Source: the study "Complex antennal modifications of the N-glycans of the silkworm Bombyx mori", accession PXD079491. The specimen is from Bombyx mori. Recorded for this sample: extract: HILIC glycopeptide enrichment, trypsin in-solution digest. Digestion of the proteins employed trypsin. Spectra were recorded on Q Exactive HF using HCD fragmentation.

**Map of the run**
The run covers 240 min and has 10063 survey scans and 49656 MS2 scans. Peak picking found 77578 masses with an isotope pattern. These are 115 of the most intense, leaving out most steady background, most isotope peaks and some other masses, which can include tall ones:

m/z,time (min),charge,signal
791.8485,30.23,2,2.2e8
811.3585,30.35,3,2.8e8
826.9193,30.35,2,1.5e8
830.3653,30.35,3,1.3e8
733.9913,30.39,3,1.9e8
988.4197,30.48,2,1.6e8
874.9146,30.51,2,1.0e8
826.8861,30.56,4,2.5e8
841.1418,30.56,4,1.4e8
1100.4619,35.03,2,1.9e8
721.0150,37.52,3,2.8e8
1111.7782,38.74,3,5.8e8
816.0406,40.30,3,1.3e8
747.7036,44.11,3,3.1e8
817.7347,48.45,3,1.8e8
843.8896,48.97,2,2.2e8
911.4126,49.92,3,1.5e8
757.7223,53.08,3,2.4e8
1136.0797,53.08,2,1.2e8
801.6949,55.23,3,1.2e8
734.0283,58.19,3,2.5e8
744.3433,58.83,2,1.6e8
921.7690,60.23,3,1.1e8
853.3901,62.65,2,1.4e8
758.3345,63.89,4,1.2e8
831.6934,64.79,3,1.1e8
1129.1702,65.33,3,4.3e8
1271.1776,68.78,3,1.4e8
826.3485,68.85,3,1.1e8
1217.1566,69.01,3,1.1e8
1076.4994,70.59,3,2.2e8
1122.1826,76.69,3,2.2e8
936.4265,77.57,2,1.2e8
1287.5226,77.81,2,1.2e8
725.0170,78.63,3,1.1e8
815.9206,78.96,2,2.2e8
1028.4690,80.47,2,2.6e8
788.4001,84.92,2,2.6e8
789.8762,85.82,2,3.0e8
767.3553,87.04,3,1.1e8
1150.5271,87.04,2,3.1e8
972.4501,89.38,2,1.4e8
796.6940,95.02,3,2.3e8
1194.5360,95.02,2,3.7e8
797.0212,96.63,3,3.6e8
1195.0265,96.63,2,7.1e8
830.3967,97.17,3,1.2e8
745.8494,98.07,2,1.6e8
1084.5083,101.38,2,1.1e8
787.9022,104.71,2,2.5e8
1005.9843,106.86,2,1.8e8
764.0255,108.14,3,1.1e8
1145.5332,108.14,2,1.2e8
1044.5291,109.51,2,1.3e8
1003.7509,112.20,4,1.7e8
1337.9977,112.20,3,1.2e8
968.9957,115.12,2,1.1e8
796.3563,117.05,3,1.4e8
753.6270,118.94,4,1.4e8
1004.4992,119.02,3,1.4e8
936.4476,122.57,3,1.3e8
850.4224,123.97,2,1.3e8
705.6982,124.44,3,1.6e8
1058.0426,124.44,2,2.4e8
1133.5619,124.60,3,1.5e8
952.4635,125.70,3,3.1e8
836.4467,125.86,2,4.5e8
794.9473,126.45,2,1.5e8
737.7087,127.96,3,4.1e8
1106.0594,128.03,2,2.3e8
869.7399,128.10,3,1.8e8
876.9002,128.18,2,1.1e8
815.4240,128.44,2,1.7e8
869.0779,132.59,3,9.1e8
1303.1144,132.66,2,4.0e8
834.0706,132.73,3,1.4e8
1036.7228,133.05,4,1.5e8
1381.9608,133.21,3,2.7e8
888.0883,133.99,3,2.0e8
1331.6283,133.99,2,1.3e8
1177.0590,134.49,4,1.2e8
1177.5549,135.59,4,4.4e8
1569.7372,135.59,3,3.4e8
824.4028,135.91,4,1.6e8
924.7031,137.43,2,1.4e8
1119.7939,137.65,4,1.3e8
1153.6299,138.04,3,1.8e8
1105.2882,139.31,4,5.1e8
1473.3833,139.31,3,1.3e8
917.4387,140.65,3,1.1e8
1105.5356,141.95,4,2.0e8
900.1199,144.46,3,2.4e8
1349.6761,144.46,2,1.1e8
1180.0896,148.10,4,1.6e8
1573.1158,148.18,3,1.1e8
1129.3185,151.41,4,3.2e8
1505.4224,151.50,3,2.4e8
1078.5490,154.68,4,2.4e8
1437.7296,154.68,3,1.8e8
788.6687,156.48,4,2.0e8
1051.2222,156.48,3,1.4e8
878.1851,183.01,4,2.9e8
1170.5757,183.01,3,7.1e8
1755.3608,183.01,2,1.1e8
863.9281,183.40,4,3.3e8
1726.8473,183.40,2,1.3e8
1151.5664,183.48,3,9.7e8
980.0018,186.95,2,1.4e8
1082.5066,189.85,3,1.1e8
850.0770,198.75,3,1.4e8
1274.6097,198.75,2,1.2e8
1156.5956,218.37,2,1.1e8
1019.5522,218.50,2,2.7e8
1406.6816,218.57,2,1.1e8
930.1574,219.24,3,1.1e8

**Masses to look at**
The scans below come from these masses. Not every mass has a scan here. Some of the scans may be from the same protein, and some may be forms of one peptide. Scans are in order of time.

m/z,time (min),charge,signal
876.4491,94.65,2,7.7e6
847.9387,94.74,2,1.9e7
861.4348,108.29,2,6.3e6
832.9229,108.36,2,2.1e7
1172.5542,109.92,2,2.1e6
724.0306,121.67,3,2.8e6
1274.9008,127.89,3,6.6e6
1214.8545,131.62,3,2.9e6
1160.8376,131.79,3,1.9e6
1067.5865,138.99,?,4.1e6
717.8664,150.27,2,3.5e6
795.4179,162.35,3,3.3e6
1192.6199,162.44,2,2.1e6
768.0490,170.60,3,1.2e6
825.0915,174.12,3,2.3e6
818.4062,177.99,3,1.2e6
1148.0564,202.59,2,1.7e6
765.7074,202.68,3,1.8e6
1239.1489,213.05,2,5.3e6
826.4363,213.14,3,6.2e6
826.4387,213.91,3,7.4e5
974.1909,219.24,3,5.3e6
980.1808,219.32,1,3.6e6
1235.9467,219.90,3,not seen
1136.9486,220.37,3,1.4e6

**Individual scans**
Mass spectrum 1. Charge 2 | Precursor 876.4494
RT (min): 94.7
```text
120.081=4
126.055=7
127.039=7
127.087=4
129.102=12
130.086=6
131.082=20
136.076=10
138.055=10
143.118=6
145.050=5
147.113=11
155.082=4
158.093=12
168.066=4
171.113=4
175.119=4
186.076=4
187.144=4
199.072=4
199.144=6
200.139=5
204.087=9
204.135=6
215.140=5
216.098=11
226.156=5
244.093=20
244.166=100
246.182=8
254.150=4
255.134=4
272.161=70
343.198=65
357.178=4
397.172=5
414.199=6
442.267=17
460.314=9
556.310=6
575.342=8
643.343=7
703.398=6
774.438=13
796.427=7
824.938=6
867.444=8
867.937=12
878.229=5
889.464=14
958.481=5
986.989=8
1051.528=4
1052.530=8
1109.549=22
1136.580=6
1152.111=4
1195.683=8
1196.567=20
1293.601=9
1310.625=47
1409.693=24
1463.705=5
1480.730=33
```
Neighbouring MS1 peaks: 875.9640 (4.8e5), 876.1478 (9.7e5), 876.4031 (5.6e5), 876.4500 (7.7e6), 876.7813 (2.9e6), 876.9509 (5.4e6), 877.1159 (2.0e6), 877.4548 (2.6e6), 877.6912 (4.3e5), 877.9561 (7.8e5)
Match: [Carbamidomethyl]-TLAVNSGYDAQDTIVK
How sure: likely, 65%
Runners-up: something unlisted - unlikely, 35%
Ion assignments:
* 147.113 = y1 +K
* 246.182 = y2 +V
* 460.314 = y4 +TI
* 575.342 = y5 +D
* 703.398 = y6 +Q
* 774.438 = y7 +A
* 889.464 = y8 +D
* 1052.530 = y9 +Y
* 1109.549 = y10 +G
* 1310.625 = y12 +NS
* 1409.693 = y13 +V
* 1480.730 = y14 +A
* 272.161 = b2 +[Carbamidomethyl]-TL
* 343.198 = b3 +A
* 442.267 = b4 +V
* 556.310 = b5 +N
* 643.343 = b6 +S
* 129.102 = y1-H2O
* 130.086 = y1-NH3
* 1293.601 = y12-NH3
* 1463.705 = y14-NH3
* 254.150 = b2-H2O
* 131.082 = a1
* 244.166 = a2
* 867.444 = parent-H2O^2
* 867.937 = parent-NH3^2
* 143.118 = AV-CO internal
* 171.113 = AV internal
* 187.144 = TI-CO internal
* 215.140 = TI internal
* 216.098 = QD-CO internal
* 244.093 = QD internal
* 136.076 = imm(Y)

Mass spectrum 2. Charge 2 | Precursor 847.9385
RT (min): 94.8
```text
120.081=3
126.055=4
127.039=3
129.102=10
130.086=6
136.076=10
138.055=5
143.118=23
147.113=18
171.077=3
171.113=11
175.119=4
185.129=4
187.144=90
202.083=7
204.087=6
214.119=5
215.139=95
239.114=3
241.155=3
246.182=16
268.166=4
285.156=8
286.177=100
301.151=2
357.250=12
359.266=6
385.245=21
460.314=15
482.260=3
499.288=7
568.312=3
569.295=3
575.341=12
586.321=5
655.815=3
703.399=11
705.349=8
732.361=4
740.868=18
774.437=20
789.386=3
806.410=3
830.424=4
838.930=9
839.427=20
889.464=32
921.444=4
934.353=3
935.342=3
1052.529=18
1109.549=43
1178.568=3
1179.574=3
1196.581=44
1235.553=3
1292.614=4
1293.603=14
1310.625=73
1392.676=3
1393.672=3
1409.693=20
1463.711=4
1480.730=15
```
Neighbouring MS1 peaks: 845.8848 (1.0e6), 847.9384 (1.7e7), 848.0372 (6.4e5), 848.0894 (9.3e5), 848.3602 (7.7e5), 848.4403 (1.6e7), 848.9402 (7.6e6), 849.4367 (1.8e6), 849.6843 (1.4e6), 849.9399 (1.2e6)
Match: TLAVNSGYDAQDTIVK
How sure: confident, 99%
Ion assignments:
* 147.113 = y1 +K
* 246.182 = y2 +V
* 359.266 = y3 +I
* 460.314 = y4 +T
* 575.341 = y5 +D
* 703.399 = y6 +Q
* 774.437 = y7 +A
* 889.464 = y8 +D
* 1052.529 = y9 +Y
* 1109.549 = y10 +G
* 1196.581 = y11 +S
* 1310.625 = y12 +N
* 655.815 = y12^2
* 1409.693 = y13 +V
* 705.349 = y13^2
* 1480.730 = y14 +A
* 740.868 = y14^2
* 215.139 = b2 +TL
* 286.177 = b3 +A
* 385.245 = b4 +V
* 499.288 = b5 +N
* 586.321 = b6 +S
* 806.410 = b8 +GY
* 1235.553 = b12
* 129.102 = y1-H2O
* 130.086 = y1-NH3
* 1178.568 = y11-H2O
* 1292.614 = y12-H2O
* 1293.603 = y12-NH3
* 1392.676 = y13-NH3
* 1463.711 = y14-NH3
* 732.361 = y14-NH3^2
* 268.166 = b3-H2O
* 482.260 = b5-NH3
* 568.312 = b6-H2O
* 569.295 = b6-NH3
* 789.386 = b8-NH3
* 187.144 = a2
* 357.250 = a4
* 838.930 = parent-H2O^2
* 839.427 = parent-NH3^2
* 143.118 = AV-CO internal
* 171.113 = AV internal
* 185.129 = LA internal
* 202.083 = NS internal
* 214.119 = VN internal
* 285.156 = AVN internal
* 301.151 = VNS internal
* 136.076 = imm(Y)
* 1179.574 = y11-H2O 13C
* 1393.672 = y13-NH3 13C

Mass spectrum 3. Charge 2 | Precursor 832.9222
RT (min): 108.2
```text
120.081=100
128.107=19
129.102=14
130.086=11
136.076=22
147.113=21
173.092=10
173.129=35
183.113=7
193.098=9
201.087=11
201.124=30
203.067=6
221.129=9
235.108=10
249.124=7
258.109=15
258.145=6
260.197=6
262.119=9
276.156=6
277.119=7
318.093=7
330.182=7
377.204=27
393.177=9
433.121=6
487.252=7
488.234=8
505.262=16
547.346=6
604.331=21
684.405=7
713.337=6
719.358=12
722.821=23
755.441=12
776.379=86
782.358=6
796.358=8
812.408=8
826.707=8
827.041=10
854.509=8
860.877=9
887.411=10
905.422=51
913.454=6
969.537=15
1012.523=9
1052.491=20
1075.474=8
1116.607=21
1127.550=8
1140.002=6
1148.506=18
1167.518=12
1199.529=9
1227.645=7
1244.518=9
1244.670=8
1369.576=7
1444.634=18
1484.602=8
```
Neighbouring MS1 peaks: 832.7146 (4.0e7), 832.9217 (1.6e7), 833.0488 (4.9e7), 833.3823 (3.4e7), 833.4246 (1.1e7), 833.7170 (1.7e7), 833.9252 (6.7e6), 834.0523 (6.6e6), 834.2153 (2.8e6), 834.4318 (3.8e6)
Match: AEGYQFDVAHTSVLK
How sure: confident, 99%
Ion assignments:
* 147.113 = y1 +K
* 260.197 = y2 +L
* 547.346 = y5 +TSV
* 684.405 = y6 +H
* 755.441 = y7 +A
* 854.509 = y8 +V
* 969.537 = y9 +D
* 1116.607 = y10 +F
* 1244.670 = y11 +Q
* 201.087 = b2 +AE
* 258.109 = b3 +G
* 129.102 = y1-H2O
* 130.086 = y1-NH3
* 1227.645 = y11-NH3
* 173.092 = a2
* 120.081 = imm(F)
* 136.076 = imm(Y)
Looks chimeric with: VTFNVNHTVDSDDFEGDVQTEK (3+, m/z 832.71): b2 201.124, y2 276.156, y3 377.204, y4 505.262, y5 604.331, y6 719.358, y7 776.379, b7 812.408, y8 905.422, b8 913.454, b9 1012.523, y9 1052.491, b10 1127.550, y10 1167.518, y12 1369.576, b13 1444.634, y13 1484.602

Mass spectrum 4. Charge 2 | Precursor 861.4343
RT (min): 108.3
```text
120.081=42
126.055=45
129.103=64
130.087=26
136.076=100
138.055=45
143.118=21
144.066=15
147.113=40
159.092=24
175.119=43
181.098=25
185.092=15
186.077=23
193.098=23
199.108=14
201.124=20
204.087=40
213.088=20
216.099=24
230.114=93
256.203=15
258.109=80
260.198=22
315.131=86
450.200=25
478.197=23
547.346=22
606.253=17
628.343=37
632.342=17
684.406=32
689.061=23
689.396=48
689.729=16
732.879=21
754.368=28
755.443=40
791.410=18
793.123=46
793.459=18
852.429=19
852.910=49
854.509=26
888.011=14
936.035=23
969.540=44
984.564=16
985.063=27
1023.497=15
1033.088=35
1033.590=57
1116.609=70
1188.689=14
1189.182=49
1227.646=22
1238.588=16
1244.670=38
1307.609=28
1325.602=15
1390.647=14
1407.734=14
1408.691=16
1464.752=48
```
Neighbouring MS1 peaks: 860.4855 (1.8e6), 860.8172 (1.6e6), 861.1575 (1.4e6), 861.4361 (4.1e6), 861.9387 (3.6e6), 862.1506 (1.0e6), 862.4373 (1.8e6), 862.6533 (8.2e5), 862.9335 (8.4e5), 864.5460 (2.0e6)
Against scan 3, this peptide measures about 57.02 Da heavier. Recurring here: that scan's y2, y5, y6, y7, y8, y9, y10 and y11. Moved by the same mass: scan 3's b2 to 258.109, b3 to 315.131.
Match: [Carbamidomethyl]-AEGYQFDVAHTSVLK
How sure: likely, 75%
Runners-up: something unlisted - unlikely, 25%
Ion assignments:
* 147.113 = y1 +K
* 260.198 = y2 +L
* 547.346 = y5 +TSV
* 684.406 = y6 +H
* 755.443 = y7 +A
* 854.509 = y8 +V
* 969.540 = y9 +D
* 1116.609 = y10 +F
* 1244.670 = y11 +Q
* 1407.734 = y12 +Y
* 1464.752 = y13 +G
* 732.879 = y13^2
* 258.109 = b2 +[Carbamidomethyl]-AE
* 315.131 = b3 +G
* 478.197 = b4 +Y
* 606.253 = b5 +Q
* 129.103 = y1-H2O
* 130.087 = y1-NH3
* 1227.646 = y11-NH3
* 230.114 = a2
* 450.200 = a4
* 852.429 = parent-H2O^2
* 852.910 = parent-NH3^2
* 120.081 = imm(F)
* 136.076 = imm(Y)

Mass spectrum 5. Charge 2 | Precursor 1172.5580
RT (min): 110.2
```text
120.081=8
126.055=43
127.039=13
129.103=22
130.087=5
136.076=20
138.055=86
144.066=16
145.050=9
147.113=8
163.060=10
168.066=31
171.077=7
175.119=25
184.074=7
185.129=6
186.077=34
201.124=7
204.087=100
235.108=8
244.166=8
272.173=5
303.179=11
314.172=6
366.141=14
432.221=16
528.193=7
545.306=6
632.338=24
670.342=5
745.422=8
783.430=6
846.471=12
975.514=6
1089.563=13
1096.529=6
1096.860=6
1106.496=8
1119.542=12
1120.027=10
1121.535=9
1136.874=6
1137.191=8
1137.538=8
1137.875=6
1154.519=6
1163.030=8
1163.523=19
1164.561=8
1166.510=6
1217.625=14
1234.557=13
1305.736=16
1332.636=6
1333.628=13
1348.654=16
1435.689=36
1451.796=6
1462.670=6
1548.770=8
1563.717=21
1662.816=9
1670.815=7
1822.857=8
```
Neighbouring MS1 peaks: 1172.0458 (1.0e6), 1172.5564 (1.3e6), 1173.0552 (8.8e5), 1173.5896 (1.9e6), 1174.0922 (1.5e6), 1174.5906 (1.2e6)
Match: YAASQC[Carbamidomethyl]NLSMQNETLSIEQR via the M+1 peak
How sure: confident, 98%
Ion assignments:
* 175.119 = y1 +R
* 303.179 = y2 +Q
* 432.221 = y3 +E
* 545.306 = y4 +I
* 632.338 = y5 +S
* 745.422 = y6 +L
* 846.471 = y7 +T
* 975.514 = y8 +E
* 1089.563 = y9 +N
* 1217.625 = y10 +Q
* 1348.654 = y11 +M
* 1435.689 = y12 +S
* 1548.770 = y13 +L
* 1662.816 = y14 +N
* 1822.857 = y15 +C[Carbamidomethyl]
* 235.108 = b2 +YA
* 1163.030 = parent-H2O^2
* 1163.523 = parent-NH3^2
* 136.076 = imm(Y)

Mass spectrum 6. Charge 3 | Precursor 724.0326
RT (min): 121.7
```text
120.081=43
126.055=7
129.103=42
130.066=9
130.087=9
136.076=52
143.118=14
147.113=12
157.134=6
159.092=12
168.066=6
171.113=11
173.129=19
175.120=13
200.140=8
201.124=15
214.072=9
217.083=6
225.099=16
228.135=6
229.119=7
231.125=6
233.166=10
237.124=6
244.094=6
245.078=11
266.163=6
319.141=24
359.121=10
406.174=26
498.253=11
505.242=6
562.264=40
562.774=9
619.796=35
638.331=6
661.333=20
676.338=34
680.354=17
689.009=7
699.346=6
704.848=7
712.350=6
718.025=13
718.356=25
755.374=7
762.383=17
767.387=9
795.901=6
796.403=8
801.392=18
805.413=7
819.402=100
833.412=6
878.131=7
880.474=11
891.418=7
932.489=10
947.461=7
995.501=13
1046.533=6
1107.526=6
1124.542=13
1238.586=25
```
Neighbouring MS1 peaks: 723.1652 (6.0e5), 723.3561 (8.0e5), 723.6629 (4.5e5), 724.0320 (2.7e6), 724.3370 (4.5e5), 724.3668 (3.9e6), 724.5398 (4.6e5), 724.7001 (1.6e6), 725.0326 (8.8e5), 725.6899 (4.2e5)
Match: INTKFFEDENTQELK[Carbamidomethyl]EK
How sure: unlikely, 15%
Runners-up: INTKFFEDENTQE[Carbamidomethyl]LKEK - unlikely, 10%; INTKFFEDENTQELKE[Carbamidomethyl]K - unlikely, 10%; something unlisted - likely, 65%
The peaks do not settle the modification site.
Ion assignments (best match):
* 147.113 = y1 +K
* 228.135 = b2 +IN
* 880.474 = b7
* 995.501 = b8 +D
* 498.253 = b8^2
* 1124.542 = b9 +E
* 562.774 = b9^2
* 1238.586 = b10 +N
* 619.796 = b10^2
* 129.103 = y1-H2O
* 130.087 = y1-NH3
* 1107.526 = b9-NH3
* 200.140 = a2
* 718.025 = parent-H2O^3
* 718.356 = parent-NH3^3
* 120.081 = imm(F)

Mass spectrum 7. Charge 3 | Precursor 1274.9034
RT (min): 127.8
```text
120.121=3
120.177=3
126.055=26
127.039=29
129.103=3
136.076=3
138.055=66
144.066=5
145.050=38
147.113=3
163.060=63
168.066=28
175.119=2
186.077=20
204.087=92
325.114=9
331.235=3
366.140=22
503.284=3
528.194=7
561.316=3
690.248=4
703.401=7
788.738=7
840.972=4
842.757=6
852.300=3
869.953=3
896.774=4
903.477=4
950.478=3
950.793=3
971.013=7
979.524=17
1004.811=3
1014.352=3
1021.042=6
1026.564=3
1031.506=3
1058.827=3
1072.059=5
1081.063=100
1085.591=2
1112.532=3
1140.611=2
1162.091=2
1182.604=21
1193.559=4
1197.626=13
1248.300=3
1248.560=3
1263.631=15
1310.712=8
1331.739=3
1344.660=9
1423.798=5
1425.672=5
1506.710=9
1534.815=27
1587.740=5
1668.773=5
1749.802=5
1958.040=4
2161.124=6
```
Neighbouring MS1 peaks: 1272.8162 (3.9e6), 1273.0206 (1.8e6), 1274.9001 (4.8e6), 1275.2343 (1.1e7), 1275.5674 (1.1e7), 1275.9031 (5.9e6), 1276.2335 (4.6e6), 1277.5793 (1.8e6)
Match: YNGSLLLGNSHVSLGDAIK carrying about 1865 Da of N-glycan of unsettled composition
How sure: probable, 90%
Ion assignments:
* 147.113 = y1 +K
* 331.235 = y3 +AI
* 503.284 = y5 +GD
* 703.401 = y7 +SL
* 1026.564 = y10 +SHV
* 1140.611 = y11 +N
* 1197.626 = y12 +G
* 1310.712 = y13 +L
* 1423.798 = y14 +L
* 840.972 = y17^2 +GSL
* 129.103 = y1-H2O
* 138.055 = HexNAc fragment
* 144.066 = HexNAc fragment
* 168.066 = HexNAc-2H2O
* 186.077 = HexNAc-H2O
* 204.087 = HexNAc
* 366.140 = HexHexNAc
* 528.194 = Hex2HexNAc
* 788.738 = Y2^3
* 842.757 = Y3^3
* 896.774 = Y4^3
* 950.793 = Y5^3
* 979.524 = Y0^2
* 1081.063 = Y1^2
* 1182.604 = Y2^2
* 1263.631 = Y3^2
* 1344.660 = Y4^2
* 1958.040 = Y0
* 2161.124 = Y1
* 136.076 = imm(Y)

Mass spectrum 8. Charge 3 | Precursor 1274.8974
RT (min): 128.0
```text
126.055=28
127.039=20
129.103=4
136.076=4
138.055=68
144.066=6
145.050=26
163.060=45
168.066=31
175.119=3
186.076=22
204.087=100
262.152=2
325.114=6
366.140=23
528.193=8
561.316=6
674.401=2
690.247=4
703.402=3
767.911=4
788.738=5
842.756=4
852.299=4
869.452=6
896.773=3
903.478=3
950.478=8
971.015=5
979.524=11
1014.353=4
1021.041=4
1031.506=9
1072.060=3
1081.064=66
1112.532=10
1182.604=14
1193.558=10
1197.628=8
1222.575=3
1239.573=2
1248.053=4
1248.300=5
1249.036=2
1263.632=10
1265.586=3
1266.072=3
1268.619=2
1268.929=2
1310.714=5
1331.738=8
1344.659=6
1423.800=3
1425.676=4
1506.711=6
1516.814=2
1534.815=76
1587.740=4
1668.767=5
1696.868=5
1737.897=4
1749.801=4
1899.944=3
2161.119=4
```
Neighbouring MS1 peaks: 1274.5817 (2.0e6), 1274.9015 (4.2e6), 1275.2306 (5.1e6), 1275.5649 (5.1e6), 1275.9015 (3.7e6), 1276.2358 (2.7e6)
Match: YN[Glycan:HexNAc2Hex9]GSLLLGNSHVSLGDAIK
How sure: probable, 90%
Ion assignments:
* 703.402 = y7
* 1197.628 = y12
* 1310.714 = y13 +L
* 1423.800 = y14 +L
* 129.103 = y1-H2O
* 138.055 = HexNAc fragment
* 144.066 = HexNAc fragment
* 168.066 = HexNAc-2H2O
* 186.076 = HexNAc-H2O
* 204.087 = HexNAc
* 366.140 = HexHexNAc
* 528.193 = Hex2HexNAc
* 788.738 = Y2^3
* 842.756 = Y3^3
* 896.773 = Y4^3
* 979.524 = Y0^2
* 1081.064 = Y1^2
* 1182.604 = Y2^2
* 1263.632 = Y3^2
* 1344.659 = Y4^2
* 1425.676 = Y5^2
* 2161.119 = Y1
* 136.076 = imm(Y)

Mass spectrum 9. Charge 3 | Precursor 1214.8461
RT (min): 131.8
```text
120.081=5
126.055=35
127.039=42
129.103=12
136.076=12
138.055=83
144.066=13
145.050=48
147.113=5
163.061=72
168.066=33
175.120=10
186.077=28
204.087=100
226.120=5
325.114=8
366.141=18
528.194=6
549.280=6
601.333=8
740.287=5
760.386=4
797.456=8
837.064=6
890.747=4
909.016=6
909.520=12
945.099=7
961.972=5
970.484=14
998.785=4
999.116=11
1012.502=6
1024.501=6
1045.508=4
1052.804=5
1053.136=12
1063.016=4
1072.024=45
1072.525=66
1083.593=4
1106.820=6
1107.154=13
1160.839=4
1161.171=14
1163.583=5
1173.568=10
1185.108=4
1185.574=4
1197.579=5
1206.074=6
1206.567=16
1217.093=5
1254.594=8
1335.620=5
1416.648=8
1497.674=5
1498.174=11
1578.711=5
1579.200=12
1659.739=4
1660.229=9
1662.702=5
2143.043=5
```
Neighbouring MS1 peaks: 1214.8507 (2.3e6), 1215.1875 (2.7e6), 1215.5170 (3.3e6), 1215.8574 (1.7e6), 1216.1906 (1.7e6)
Match: no reliable match

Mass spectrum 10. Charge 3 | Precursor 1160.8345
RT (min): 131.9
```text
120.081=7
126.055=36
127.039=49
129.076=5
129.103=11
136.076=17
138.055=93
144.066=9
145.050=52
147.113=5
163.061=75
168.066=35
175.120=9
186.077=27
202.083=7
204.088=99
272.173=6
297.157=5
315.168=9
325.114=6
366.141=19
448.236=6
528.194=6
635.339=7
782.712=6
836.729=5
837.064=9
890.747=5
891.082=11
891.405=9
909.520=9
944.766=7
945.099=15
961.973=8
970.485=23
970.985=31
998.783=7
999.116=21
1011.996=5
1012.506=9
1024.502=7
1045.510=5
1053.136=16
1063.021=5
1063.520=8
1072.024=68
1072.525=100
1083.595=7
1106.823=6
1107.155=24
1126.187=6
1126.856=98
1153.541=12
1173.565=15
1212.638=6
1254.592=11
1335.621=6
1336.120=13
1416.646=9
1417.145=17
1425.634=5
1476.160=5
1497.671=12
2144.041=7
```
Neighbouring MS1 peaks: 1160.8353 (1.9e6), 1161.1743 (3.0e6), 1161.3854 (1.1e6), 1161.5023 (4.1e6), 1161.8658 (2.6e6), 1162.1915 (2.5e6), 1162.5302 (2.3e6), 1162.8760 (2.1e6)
Match: unassigned

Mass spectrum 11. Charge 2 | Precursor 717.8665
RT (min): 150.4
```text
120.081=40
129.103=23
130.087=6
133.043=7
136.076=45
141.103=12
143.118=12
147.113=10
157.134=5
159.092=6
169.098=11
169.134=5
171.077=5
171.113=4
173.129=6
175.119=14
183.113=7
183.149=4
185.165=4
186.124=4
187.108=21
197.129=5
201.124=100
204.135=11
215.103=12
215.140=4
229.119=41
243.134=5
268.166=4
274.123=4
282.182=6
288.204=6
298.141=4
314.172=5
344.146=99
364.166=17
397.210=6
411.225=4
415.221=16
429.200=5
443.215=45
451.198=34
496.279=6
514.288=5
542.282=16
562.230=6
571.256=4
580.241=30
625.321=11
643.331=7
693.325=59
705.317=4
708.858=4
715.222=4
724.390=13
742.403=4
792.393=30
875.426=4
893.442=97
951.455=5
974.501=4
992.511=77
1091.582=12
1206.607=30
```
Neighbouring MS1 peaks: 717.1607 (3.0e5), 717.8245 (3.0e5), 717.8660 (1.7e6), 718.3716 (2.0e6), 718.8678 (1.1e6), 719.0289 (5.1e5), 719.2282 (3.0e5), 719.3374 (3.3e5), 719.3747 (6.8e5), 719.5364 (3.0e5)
Match: DIDVVTVIESC[Carbamidomethyl]GK
How sure: confident, 99%
Ion assignments:
* 147.113 = y1 +K
* 204.135 = y2 +G
* 364.166 = y3 +C[Carbamidomethyl]
* 451.198 = y4 +S
* 580.241 = y5 +E
* 693.325 = y6 +I
* 792.393 = y7 +V
* 893.442 = y8 +T
* 992.511 = y9 +V
* 1091.582 = y10 +V
* 1206.607 = y11 +D
* 229.119 = b2 +DI
* 344.146 = b3 +D
* 443.215 = b4 +V
* 542.282 = b5 +V
* 643.331 = b6 +T
* 742.403 = b7 +V
* 129.103 = y1-H2O
* 130.087 = y1-NH3
* 186.124 = y2-H2O
* 187.108 = y2-NH3
* 562.230 = y5-H2O
* 875.426 = y8-H2O
* 974.501 = y9-H2O
* 625.321 = b6-H2O
* 724.390 = b7-H2O
* 201.124 = a2
* 415.221 = a4
* 514.288 = a5
* 708.858 = parent-H2O^2
* 215.103 = DV internal
* 215.140 = IE-CO internal
* 243.134 = IE internal
* 314.172 = DVV internal
* 133.043 = imm(C(cam))

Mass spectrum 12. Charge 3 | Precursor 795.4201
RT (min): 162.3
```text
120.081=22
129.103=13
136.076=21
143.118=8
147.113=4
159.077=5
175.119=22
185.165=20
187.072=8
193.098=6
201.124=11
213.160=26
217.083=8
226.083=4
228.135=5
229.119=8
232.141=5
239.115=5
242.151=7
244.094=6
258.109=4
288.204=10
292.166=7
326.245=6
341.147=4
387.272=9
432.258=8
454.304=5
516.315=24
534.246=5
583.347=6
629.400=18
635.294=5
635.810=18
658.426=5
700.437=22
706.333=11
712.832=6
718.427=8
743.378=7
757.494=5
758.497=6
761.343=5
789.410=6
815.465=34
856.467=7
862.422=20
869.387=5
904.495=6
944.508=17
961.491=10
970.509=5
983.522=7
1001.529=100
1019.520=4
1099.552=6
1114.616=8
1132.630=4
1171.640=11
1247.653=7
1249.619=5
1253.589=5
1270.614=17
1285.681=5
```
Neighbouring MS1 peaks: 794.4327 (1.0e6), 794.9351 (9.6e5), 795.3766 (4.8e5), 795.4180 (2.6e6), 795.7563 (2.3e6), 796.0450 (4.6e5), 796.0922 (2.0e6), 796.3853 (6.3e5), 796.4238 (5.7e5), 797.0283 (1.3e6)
Match: VLIQEC[Carbamidomethyl]LNENGLGEDAIEVIR
How sure: confident, 99%
Ion assignments:
* 175.119 = y1 +R
* 288.204 = y2 +I
* 387.272 = y3 +V
* 516.315 = y4 +E
* 629.400 = y5 +I
* 700.437 = y6 +A
* 815.465 = y7 +D
* 944.508 = y8 +E
* 1001.529 = y9 +G
* 1114.616 = y10 +L
* 1171.640 = y11 +G
* 1285.681 = y12 +N
* 213.160 = b2 +VL
* 326.245 = b3 +I
* 454.304 = b4 +Q
* 583.347 = b5 +E
* 743.378 = b6 +C[Carbamidomethyl]
* 856.467 = b7 +L
* 970.509 = b8 +N
* 1099.552 = b9 +E
* 1270.614 = b11 +NG
* 983.522 = y9-H2O
* 1253.589 = b11-NH3
* 185.165 = a2
* 789.410 = parent-H2O^3
* 159.077 = GE-CO internal
* 187.072 = GE internal
* 201.124 = EV-CO internal
* 226.083 = NE-H2O internal
* 228.135 = LN internal
* 229.119 = EV internal
* 242.151 = IQ internal
* 244.094 = NE internal
* 258.109 = QE internal

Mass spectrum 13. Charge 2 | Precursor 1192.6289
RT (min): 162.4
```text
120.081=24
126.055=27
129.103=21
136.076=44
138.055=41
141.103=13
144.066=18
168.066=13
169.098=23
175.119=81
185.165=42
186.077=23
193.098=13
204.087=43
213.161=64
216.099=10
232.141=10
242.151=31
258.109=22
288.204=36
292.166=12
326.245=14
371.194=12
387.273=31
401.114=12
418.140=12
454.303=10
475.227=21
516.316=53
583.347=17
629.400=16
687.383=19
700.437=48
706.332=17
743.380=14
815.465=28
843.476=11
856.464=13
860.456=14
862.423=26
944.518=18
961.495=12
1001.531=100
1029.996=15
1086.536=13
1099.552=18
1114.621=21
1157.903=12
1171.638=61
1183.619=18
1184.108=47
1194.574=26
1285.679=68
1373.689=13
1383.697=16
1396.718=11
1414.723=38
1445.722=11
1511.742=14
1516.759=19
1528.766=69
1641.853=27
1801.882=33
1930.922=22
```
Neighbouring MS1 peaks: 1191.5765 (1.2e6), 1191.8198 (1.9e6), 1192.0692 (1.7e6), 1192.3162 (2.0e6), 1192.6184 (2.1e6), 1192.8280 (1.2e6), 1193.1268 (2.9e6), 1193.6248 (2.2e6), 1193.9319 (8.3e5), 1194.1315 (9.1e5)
The same neutral mass as scan 12, in a different charge state and at about the same time. Recurring here: scan 12's y4, y5, y6, y7, y9, y10, y11 and y12.
Match: VLIQEC[Carbamidomethyl]LNENGLGEDAIEVIR
How sure: confident, 99%
Ion assignments:
* 175.119 = y1 +R
* 288.204 = y2 +I
* 387.273 = y3 +V
* 516.316 = y4 +E
* 629.400 = y5 +I
* 700.437 = y6 +A
* 815.465 = y7 +D
* 1001.531 = y9 +GE
* 1114.621 = y10 +L
* 1171.638 = y11 +G
* 1285.679 = y12 +N
* 1414.723 = y13 +E
* 1528.766 = y14 +N
* 1641.853 = y15 +L
* 1801.882 = y16 +C[Carbamidomethyl]
* 1930.922 = y17 +E
* 1029.996 = y18^2 +Q
* 1086.536 = y19^2 +I
* 213.161 = b2 +VL
* 326.245 = b3 +I
* 454.303 = b4 +Q
* 583.347 = b5 +E
* 743.380 = b6 +C[Carbamidomethyl]
* 856.464 = b7 +L
* 1099.552 = b9 +NE
* 1383.697 = b12 +NGL
* 1396.718 = y13-H2O
* 1511.742 = y14-NH3
* 185.165 = a2
* 1183.619 = parent-H2O^2
* 1184.108 = parent-NH3^2
* 242.151 = IQ internal
* 258.109 = QE internal
* 371.194 = IQE internal
* 418.140 = QEC[Carbamidomethyl] internal

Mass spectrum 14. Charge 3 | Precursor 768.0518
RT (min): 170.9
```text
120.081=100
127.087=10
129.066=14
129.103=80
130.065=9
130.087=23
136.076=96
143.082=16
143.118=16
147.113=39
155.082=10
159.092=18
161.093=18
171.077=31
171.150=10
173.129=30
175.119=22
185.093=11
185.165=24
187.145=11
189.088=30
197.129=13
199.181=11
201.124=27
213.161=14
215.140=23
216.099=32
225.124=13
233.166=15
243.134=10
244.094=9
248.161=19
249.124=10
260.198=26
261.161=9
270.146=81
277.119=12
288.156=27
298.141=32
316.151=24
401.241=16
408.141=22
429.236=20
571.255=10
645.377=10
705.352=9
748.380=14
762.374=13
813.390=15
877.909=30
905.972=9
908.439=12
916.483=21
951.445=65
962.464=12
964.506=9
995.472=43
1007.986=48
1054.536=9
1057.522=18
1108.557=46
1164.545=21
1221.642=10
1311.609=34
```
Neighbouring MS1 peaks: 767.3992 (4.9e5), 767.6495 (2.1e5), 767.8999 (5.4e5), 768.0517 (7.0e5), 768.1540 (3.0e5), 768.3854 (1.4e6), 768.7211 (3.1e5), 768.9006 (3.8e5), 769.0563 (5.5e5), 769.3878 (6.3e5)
Match: STVLFENTVFSC[Carbamidomethyl]HYIEDLK
How sure: confident, 99%
Ion assignments:
* 147.113 = y1 +K
* 260.198 = y2 +L
* 1164.545 = y9
* 1311.609 = y10 +F
* 813.390 = y13^2 +NTV
* 877.909 = y14^2 +E
* 951.445 = y15^2 +F
* 1007.986 = y16^2 +L
* 1057.522 = y17^2 +V
* 705.352 = y17^3
* 189.088 = b2 +ST
* 288.156 = b3 +V
* 401.241 = b4 +L
* 129.103 = y1-H2O
* 130.087 = y1-NH3
* 171.077 = b2-H2O
* 270.146 = b3-H2O
* 161.093 = a2
* 762.374 = parent-NH3^3
* 173.129 = TV-CO internal
* 185.165 = VL-CO internal
* 201.124 = TV internal
* 213.161 = VL internal
* 215.140 = IE-CO internal
* 216.099 = NT internal
* 225.124 = IE-H2O internal
* 233.166 = LF-CO internal
* 243.134 = IE internal
* 244.094 = EN internal
* 249.124 = FE-CO internal
* 261.161 = LF internal
* 277.119 = FE internal
* 120.081 = imm(F)
* 136.076 = imm(Y)

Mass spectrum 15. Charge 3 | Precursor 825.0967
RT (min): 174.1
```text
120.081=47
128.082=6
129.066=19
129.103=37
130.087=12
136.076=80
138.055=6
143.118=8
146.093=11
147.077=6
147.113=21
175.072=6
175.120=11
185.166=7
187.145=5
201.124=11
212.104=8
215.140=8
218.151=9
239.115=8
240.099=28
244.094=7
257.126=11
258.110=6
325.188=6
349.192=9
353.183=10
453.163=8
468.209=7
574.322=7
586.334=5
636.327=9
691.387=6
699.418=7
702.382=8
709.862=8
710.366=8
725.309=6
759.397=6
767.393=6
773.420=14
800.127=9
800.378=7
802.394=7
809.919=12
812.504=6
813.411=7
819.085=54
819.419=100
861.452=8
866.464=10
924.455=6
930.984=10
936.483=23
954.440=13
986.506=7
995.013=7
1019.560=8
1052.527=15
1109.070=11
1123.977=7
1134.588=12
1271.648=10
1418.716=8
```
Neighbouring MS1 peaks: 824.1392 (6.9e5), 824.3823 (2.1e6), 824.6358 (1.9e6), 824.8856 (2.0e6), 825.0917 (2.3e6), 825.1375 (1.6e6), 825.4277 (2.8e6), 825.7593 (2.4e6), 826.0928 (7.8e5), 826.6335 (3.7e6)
Match: QQLDQELTVFHDSIQTLQMAK
How sure: confident, 99%
Ion assignments:
* 147.113 = y1 +K
* 218.151 = y2 +A
* 349.192 = y3 +M
* 691.387 = y6 +TLQ
* 1019.560 = y9 +SIQ
* 1134.588 = y10 +D
* 1271.648 = y11 +H
* 636.327 = y11^2
* 1418.716 = y12 +F
* 709.862 = y12^2
* 759.397 = y13^2 +V
* 809.919 = y14^2 +T
* 866.464 = y15^2 +L
* 930.984 = y16^2 +E
* 995.013 = y17^2 +Q
* 1052.527 = y18^2 +D
* 1109.070 = y19^2 +L
* 257.126 = b2 +QQ
* 129.103 = y1-H2O
* 130.087 = y1-NH3
* 201.124 = y2-NH3
* 986.506 = y17-NH3^2
* 239.115 = b2-H2O
* 240.099 = b2-NH3
* 353.183 = b3-NH3
* 468.209 = b4-NH3
* 725.309 = b6-NH3
* 819.085 = parent-H2O^3
* 819.419 = parent-NH3^3
* 187.145 = LT-CO internal
* 215.140 = LT internal
* 244.094 = DQ internal
* 258.110 = QE internal
* 120.081 = imm(F)
* 710.366 = y12^2 13C

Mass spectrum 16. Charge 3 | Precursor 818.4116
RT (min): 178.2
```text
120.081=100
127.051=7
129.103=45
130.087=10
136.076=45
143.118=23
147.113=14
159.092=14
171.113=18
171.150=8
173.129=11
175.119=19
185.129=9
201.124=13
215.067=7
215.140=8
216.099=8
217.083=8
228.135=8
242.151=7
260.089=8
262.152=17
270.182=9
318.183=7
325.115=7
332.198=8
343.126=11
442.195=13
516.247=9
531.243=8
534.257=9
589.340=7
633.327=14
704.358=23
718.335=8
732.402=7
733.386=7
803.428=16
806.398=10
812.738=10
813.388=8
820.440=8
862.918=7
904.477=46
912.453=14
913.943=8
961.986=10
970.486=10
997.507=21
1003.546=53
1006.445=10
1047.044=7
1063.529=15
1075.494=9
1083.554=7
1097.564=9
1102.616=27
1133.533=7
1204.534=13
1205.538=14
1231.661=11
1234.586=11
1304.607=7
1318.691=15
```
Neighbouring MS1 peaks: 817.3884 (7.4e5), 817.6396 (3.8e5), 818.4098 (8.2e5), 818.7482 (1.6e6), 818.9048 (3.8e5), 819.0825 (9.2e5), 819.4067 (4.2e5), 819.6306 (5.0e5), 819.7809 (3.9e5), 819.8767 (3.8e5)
Match: D[Carbamidomethyl]STVAVVVYDITNANSFHQTSK
How sure: unlikely, 15%
Runners-up: [Carbamidomethyl]-DSTVAVVVYDITNANSFHQTSK - unlikely, 15%; something unlisted - likely, 70%
The peaks do not settle the modification site.
Ion assignments (best match):
* 147.113 = y1 +K
* 1133.533 = y10
* 1234.586 = y11 +T
* 813.388 = y14^2 +YDI
* 862.918 = y15^2 +V
* 912.453 = y16^2 +V
* 961.986 = y17^2 +V
* 997.507 = y18^2 +A
* 1047.044 = y19^2 +V
* 1097.564 = y20^2 +T
* 260.089 = b2 +D[Carbamidomethyl]S
* 531.243 = b5 +TVA
* 129.103 = y1-H2O
* 130.087 = y1-NH3
* 343.126 = b3-H2O
* 442.195 = b4-H2O
* 812.738 = parent-NH3^3
* 270.182 = VAV internal
* 120.081 = imm(F)
* 136.076 = imm(Y)

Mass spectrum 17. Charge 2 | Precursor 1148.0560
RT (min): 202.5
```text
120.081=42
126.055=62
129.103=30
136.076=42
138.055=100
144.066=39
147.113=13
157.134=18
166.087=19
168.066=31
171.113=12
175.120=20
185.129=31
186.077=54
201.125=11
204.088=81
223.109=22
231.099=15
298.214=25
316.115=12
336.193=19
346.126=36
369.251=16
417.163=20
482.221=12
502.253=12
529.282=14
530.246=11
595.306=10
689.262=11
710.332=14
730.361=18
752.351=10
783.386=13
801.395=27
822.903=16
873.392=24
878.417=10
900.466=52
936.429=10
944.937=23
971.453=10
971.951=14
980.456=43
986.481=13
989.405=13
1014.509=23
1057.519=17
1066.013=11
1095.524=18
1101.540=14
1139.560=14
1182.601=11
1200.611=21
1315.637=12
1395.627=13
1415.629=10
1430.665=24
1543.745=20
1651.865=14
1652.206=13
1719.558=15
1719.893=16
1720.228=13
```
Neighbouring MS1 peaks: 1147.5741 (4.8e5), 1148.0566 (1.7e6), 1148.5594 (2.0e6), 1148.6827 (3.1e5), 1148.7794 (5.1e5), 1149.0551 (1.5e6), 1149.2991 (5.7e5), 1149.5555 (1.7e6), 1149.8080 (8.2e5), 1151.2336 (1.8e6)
Match: LALAC[Carbamidomethyl]GGSAVNSVDDLTEDALGF
How sure: confident, 99%
Ion assignments:
* 166.087 = y1 +F
* 223.109 = y2 +G
* 336.193 = y3 +L
* 752.351 = y7
* 980.456 = y9 +DL
* 1395.627 = y13
* 185.129 = b2 +LA
* 298.214 = b3 +L
* 369.251 = b4 +A
* 529.282 = b5 +C[Carbamidomethyl]
* 730.361 = b8 +GGS
* 801.395 = b9 +A
* 900.466 = b10 +V
* 1014.509 = b11 +N
* 1101.540 = b12 +S
* 1200.611 = b13 +V
* 1315.637 = b14 +D
* 1430.665 = b15 +D
* 1543.745 = b16 +L
* 783.386 = b9-H2O
* 1182.601 = b13-H2O
* 157.134 = a2
* 316.115 = EDA internal
* 346.126 = TED internal
* 417.163 = SVDD internal
* 120.081 = imm(F)

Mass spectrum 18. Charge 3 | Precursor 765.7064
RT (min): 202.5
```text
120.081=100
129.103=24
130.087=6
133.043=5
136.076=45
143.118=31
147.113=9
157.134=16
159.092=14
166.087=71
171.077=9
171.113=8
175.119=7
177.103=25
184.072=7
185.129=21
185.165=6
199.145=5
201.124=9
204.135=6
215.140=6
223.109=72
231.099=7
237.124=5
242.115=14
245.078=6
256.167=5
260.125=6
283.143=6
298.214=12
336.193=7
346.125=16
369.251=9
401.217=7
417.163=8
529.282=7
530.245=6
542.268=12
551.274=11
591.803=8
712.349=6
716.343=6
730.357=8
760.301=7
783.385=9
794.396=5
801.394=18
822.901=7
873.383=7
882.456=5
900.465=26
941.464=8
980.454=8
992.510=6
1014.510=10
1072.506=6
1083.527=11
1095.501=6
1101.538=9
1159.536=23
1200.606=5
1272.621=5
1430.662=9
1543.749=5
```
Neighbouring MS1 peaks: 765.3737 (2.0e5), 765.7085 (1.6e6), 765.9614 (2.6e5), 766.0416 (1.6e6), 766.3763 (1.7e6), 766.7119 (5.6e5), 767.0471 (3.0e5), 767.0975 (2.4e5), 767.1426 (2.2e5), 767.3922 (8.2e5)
Same neutral mass as scan 17, at another charge and at about the same time. Shared peaks include scan 17's b12, b13, b15, b16, y1, y2, y3 and y9.
Match: LALAC[Carbamidomethyl]GGSAVNSVDDLTEDALGF
How sure: confident, 99%
Ion assignments:
* 166.087 = y1 +F
* 223.109 = y2 +G
* 336.193 = y3 +L
* 980.454 = y9
* 185.129 = b2 +LA
* 298.214 = b3 +L
* 369.251 = b4 +A
* 529.282 = b5 +C[Carbamidomethyl]
* 730.357 = b8 +GGS
* 801.394 = b9 +A
* 900.465 = b10 +V
* 1014.510 = b11 +N
* 1101.538 = b12 +S
* 1200.606 = b13 +V
* 1430.662 = b15 +DD
* 1543.749 = b16 +L
* 712.349 = b8-H2O
* 783.385 = b9-H2O
* 882.456 = b10-H2O
* 1083.527 = b12-H2O
* 157.134 = a2
* 143.118 = AV-CO internal
* 171.113 = AV internal
* 215.140 = LT internal
* 231.099 = TE internal
* 245.078 = ED internal
* 256.167 = ALA internal
* 346.125 = TED internal
* 417.163 = SVDD internal
* 120.081 = imm(F)
* 133.043 = imm(C(cam))

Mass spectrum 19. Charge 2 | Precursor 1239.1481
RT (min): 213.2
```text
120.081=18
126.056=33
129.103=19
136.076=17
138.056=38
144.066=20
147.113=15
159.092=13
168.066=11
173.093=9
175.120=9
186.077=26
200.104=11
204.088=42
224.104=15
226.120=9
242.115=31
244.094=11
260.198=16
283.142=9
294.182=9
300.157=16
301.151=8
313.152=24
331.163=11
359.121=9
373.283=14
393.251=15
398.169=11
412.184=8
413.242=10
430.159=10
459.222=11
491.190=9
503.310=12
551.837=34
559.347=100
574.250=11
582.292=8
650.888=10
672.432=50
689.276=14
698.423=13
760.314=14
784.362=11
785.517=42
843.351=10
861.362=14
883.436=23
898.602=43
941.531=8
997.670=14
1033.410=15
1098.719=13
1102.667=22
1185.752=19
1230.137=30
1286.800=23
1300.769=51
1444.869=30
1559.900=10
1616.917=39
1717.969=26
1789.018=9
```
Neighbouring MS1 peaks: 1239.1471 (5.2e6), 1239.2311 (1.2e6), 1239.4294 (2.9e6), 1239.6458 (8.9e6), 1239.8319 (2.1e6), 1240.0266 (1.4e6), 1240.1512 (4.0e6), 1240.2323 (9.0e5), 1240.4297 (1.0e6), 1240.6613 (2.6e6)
Match: ASTAQDDATGDGTTSTVLLIGELLK
How sure: confident, 99%
Ion assignments:
* 147.113 = y1 +K
* 260.198 = y2 +L
* 373.283 = y3 +L
* 559.347 = y5 +GE
* 672.432 = y6 +I
* 785.517 = y7 +L
* 898.602 = y8 +L
* 997.670 = y9 +V
* 1098.719 = y10 +T
* 1185.752 = y11 +S
* 1286.800 = y12 +T
* 1444.869 = y14 +GT
* 1559.900 = y15 +D
* 1616.917 = y16 +G
* 1717.969 = y17 +T
* 1789.018 = y18 +A
* 331.163 = b4
* 459.222 = b5 +Q
* 574.250 = b6 +D
* 689.276 = b7 +D
* 760.314 = b8 +A
* 861.362 = b9 +T
* 1033.410 = b11 +GD
* 129.103 = y1-H2O
* 242.115 = b3-H2O
* 313.152 = b4-H2O
* 843.351 = b9-H2O
* 1230.137 = parent-H2O^2
* 173.093 = TA internal
* 200.104 = AQ internal
* 244.094 = QD internal
* 283.142 = TAQ-H2O internal
* 300.157 = IGE internal
* 301.151 = TAQ internal
* 359.121 = QDD internal
* 413.242 = LIGE internal
* 430.159 = AQDD internal

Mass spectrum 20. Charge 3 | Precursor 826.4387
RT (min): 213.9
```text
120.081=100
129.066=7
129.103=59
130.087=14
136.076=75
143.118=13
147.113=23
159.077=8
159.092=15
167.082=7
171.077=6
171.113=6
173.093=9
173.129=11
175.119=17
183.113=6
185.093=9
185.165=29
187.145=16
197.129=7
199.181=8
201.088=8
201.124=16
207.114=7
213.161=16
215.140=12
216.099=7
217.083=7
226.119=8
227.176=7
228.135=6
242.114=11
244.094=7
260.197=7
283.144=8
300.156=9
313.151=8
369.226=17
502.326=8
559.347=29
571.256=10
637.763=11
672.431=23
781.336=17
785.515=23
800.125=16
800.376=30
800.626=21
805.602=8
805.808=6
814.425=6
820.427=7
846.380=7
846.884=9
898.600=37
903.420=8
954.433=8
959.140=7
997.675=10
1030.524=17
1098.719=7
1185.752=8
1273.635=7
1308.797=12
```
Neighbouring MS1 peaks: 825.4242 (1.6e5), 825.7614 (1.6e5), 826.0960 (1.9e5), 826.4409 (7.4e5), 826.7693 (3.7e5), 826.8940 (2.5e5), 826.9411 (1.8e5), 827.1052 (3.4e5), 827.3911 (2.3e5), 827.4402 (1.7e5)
Same neutral mass as scan 19, at another charge. Shared peaks include that scan's y2, y5, y6, y7, y8, y9, y10 and y11.
Match: ASTAQDDATGDGTTSTVLLIGELLK
How sure: confident, 99%
Ion assignments:
* 147.113 = y1 +K
* 260.197 = y2 +L
* 187.145 = y3^2 +L
* 502.326 = y4 +E
* 559.347 = y5 +G
* 672.431 = y6 +I
* 785.515 = y7 +L
* 898.600 = y8 +L
* 997.675 = y9 +V
* 1098.719 = y10 +T
* 1185.752 = y11 +S
* 159.077 = b2 +AS
* 129.103 = y1-H2O
* 130.087 = y1-NH3
* 242.114 = b3-H2O
* 313.151 = b4-H2O
* 820.427 = parent-H2O^3
* 300.156 = IGE internal

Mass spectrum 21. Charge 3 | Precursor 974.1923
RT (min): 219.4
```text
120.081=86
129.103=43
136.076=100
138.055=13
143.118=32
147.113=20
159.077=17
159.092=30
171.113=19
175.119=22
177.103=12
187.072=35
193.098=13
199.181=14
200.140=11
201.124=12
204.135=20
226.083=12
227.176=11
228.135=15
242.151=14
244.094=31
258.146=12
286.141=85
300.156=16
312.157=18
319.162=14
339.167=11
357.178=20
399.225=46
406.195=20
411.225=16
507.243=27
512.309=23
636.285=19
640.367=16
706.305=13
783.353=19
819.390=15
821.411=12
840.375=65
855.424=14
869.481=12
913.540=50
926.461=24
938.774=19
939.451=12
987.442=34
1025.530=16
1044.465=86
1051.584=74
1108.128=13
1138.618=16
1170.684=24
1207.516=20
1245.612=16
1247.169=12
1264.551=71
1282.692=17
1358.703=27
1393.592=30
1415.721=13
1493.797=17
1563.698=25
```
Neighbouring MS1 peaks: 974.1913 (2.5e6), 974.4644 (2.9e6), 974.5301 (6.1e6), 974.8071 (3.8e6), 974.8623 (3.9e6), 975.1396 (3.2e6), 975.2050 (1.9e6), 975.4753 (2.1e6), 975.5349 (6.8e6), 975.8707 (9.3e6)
Match: ENIADYIPVDVVVNQLLVAGWHAASAR
How sure: probable, 90%
Ion assignments:
* 175.119 = y1 +R
* 855.424 = y8
* 926.461 = y9 +A
* 1025.530 = y10 +V
* 1138.618 = y11 +L
* 1493.797 = y14 +NQL
* 1051.584 = y20^2
* 1108.128 = y21^2 +I
* 1247.169 = y23^2 +DY
* 1282.692 = y24^2 +A
* 244.094 = b2 +EN
* 357.178 = b3 +I
* 706.305 = b6 +ADY
* 819.390 = b7 +I
* 226.083 = b2-H2O
* 339.167 = b3-H2O
* 228.135 = VAG internal
* 300.156 = IAD internal
* 312.157 = PVD internal
* 411.225 = PVDV internal
* 136.076 = imm(Y)
* 159.092 = imm(W)

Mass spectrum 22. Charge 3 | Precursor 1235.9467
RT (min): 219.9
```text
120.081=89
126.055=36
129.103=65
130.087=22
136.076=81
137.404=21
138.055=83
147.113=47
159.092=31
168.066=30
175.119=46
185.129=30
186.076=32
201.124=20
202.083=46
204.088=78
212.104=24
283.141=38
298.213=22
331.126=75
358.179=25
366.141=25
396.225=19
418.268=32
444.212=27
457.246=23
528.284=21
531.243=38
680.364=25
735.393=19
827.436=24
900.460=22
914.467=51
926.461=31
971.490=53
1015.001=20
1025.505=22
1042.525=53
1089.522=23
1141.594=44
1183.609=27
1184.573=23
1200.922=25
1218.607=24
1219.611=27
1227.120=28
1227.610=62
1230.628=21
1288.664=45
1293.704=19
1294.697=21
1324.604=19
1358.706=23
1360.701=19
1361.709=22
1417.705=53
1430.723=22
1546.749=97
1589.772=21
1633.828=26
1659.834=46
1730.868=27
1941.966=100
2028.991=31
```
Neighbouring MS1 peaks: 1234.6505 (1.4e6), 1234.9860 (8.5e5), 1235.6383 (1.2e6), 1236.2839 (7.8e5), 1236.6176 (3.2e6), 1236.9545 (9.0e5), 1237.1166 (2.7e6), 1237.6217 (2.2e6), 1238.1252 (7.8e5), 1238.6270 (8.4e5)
Against scan 17, this peptide measures about 1410.72 Da heavier. Shared peaks include that scan's b2, b3 and b10. Moved by the same mass: scan 17's y2 to 1633.828 (y15 here).
Match: LALAC[Carbamidomethyl]GGSAVNSVDDLTEDALGFAGLVYEHVLGEDK
How sure: possible, 60%
Runners-up: something unlisted - possible, 40%
Ion assignments:
* 147.113 = y1 +K
* 926.461 = y8
* 1089.522 = y9 +Y
* 1358.706 = y12 +GLV
* 1633.828 = y15 +GFA
* 185.129 = b2 +LA
* 298.213 = b3 +L
* 900.460 = b10
* 129.103 = y1-H2O
* 130.087 = y1-NH3
* 120.081 = imm(F)
* 136.076 = imm(Y)

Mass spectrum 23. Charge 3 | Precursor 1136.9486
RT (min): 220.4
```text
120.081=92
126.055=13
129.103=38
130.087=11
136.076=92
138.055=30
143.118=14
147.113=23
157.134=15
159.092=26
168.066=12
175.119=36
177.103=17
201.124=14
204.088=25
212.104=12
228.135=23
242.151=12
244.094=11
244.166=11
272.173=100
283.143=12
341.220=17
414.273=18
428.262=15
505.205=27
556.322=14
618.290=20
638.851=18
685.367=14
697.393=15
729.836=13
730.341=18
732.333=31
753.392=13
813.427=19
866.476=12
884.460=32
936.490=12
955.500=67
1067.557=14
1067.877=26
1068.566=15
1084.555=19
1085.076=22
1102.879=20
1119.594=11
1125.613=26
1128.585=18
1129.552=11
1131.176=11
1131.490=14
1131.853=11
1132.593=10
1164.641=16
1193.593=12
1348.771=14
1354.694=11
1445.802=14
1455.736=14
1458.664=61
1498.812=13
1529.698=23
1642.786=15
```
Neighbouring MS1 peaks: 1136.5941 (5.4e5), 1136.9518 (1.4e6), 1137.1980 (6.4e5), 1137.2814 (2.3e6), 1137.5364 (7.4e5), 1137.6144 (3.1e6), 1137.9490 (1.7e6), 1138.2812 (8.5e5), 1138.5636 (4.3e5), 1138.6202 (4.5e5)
Match: ALGTAGGPEALIGSVVFLILAPYDNEQADLTHR
How sure: possible, 60%
Runners-up: something unlisted - possible, 40%
Ion assignments:
* 175.119 = y1 +R
* 1458.664 = y12
* 729.836 = y12^2
* 1529.698 = y13 +A
* 1642.786 = y14 +L
* 242.151 = b3 +ALG
* 157.134 = a2
* 212.104 = GGP internal
* 283.143 = AGGP internal
* 120.081 = imm(F)
* 136.076 = imm(Y)
* 730.341 = y12^2 13C

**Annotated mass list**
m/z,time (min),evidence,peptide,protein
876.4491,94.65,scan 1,[Carbamidomethyl]-TLAVNSGYDAQDTIVK (uncertain),"Chaperonin subunit 6a zeta (Q2F6C3), if the peptide is right"
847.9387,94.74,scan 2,TLAVNSGYDAQDTIVK,Chaperonin subunit 6a zeta (Q2F6C3)
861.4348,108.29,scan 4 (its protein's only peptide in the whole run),[Carbamidomethyl]-AEGYQFDVAHTSVLK (uncertain),"PGLYM, if the peptide is right (rests on one peptide)"
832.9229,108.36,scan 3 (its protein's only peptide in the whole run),AEGYQFDVAHTSVLK,PGLYM (rests on one peptide)
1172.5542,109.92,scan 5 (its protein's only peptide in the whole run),YAASQC[Carbamidomethyl]NLSMQNETLSIEQR via the M+1 peak,E3 UFM1-protein ligase 1 homolog (A0A8R2R2U3) (rests on one peptide)
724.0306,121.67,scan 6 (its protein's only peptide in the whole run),INTKFFEDENTQELK[Carbamidomethyl]EK (only a guess),"PCI domain-containing protein (A0A8R2C622), if the peptide is right (rests on one peptide)"
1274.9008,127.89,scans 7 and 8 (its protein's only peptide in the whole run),YNGSLLLGNSHVSLGDAIK plus an N-glycan near 1865 Da; its composition is open,UDP-glucuronosyltransferase (D6RUV0) (rests on one peptide)
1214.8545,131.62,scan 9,unassigned,-
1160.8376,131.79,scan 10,unassigned,-
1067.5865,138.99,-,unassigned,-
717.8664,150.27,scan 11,DIDVVTVIESC[Carbamidomethyl]GK,fmxg9M19
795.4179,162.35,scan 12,VLIQEC[Carbamidomethyl]LNENGLGEDAIEVIR,fmxg9M19
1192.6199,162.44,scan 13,VLIQEC[Carbamidomethyl]LNENGLGEDAIEVIR,fmxg9M19
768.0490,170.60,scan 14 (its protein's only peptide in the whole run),STVLFENTVFSC[Carbamidomethyl]HYIEDLK,E3 UFM1-protein ligase 1 homolog (A0A8R2R2U3) (rests on one peptide)
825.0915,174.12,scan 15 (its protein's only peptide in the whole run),QQLDQELTVFHDSIQTLQMAK,Prefoldin subunit 5 (A0A8R2G9Y0) (rests on one peptide)
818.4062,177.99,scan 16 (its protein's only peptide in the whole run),D[Carbamidomethyl]STVAVVVYDITNANSFHQTSK (only a guess),"Ras small monomeric GTPase Rab6 (Q2F5M6), if the peptide is right (rests on one peptide)"
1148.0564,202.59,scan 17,LALAC[Carbamidomethyl]GGSAVNSVDDLTEDALGF,Chaperonin subunit 6a zeta (Q2F6C3)
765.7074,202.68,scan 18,LALAC[Carbamidomethyl]GGSAVNSVDDLTEDALGF,Chaperonin subunit 6a zeta (Q2F6C3)
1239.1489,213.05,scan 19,ASTAQDDATGDGTTSTVLLIGELLK,Chaperonin subunit 6a zeta (Q2F6C3)
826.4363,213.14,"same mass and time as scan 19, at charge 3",ASTAQDDATGDGTTSTVLLIGELLK,Chaperonin subunit 6a zeta (Q2F6C3)
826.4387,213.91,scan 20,ASTAQDDATGDGTTSTVLLIGELLK,Chaperonin subunit 6a zeta (Q2F6C3)
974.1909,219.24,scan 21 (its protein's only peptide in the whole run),ENIADYIPVDVVVNQLLVAGWHAASAR,Fatty acyl-CoA reductase (A0A8R2AKD1) (rests on one peptide)
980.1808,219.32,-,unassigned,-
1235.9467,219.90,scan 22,LALAC[Carbamidomethyl]GGSAVNSVDDLTEDALGFAGLVYEHVLGEDK (uncertain),"Chaperonin subunit 6a zeta (Q2F6C3), if the peptide is right"
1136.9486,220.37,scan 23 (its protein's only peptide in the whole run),ALGTAGGPEALIGSVVFLILAPYDNEQADLTHR (uncertain),"PCI domain-containing protein (A0A8R2C622), if the peptide is right (rests on one peptide)"

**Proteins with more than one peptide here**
- Scans 2, 17, 18, 19 and 20: 3 peptides of Chaperonin subunit 6a zeta (692796, Q2F6C3). These scans cover residues 80-104, 324-346 and 450-465 of its 531 residues. Scans 1 and 22 may belong here too.
- Scans 5 and 14: 2 peptides of E3 UFM1-protein ligase 1 homolog (A0A8R2R2U3). These scans cover residues 349-367 and 583-602 of its 765 residues.
- Scans 11, 12 and 13: 2 peptides of Odorant binding protein (fmxg9M19, C0SQ81). These scans cover residues 40-60 and 102-114 of its 142 residues.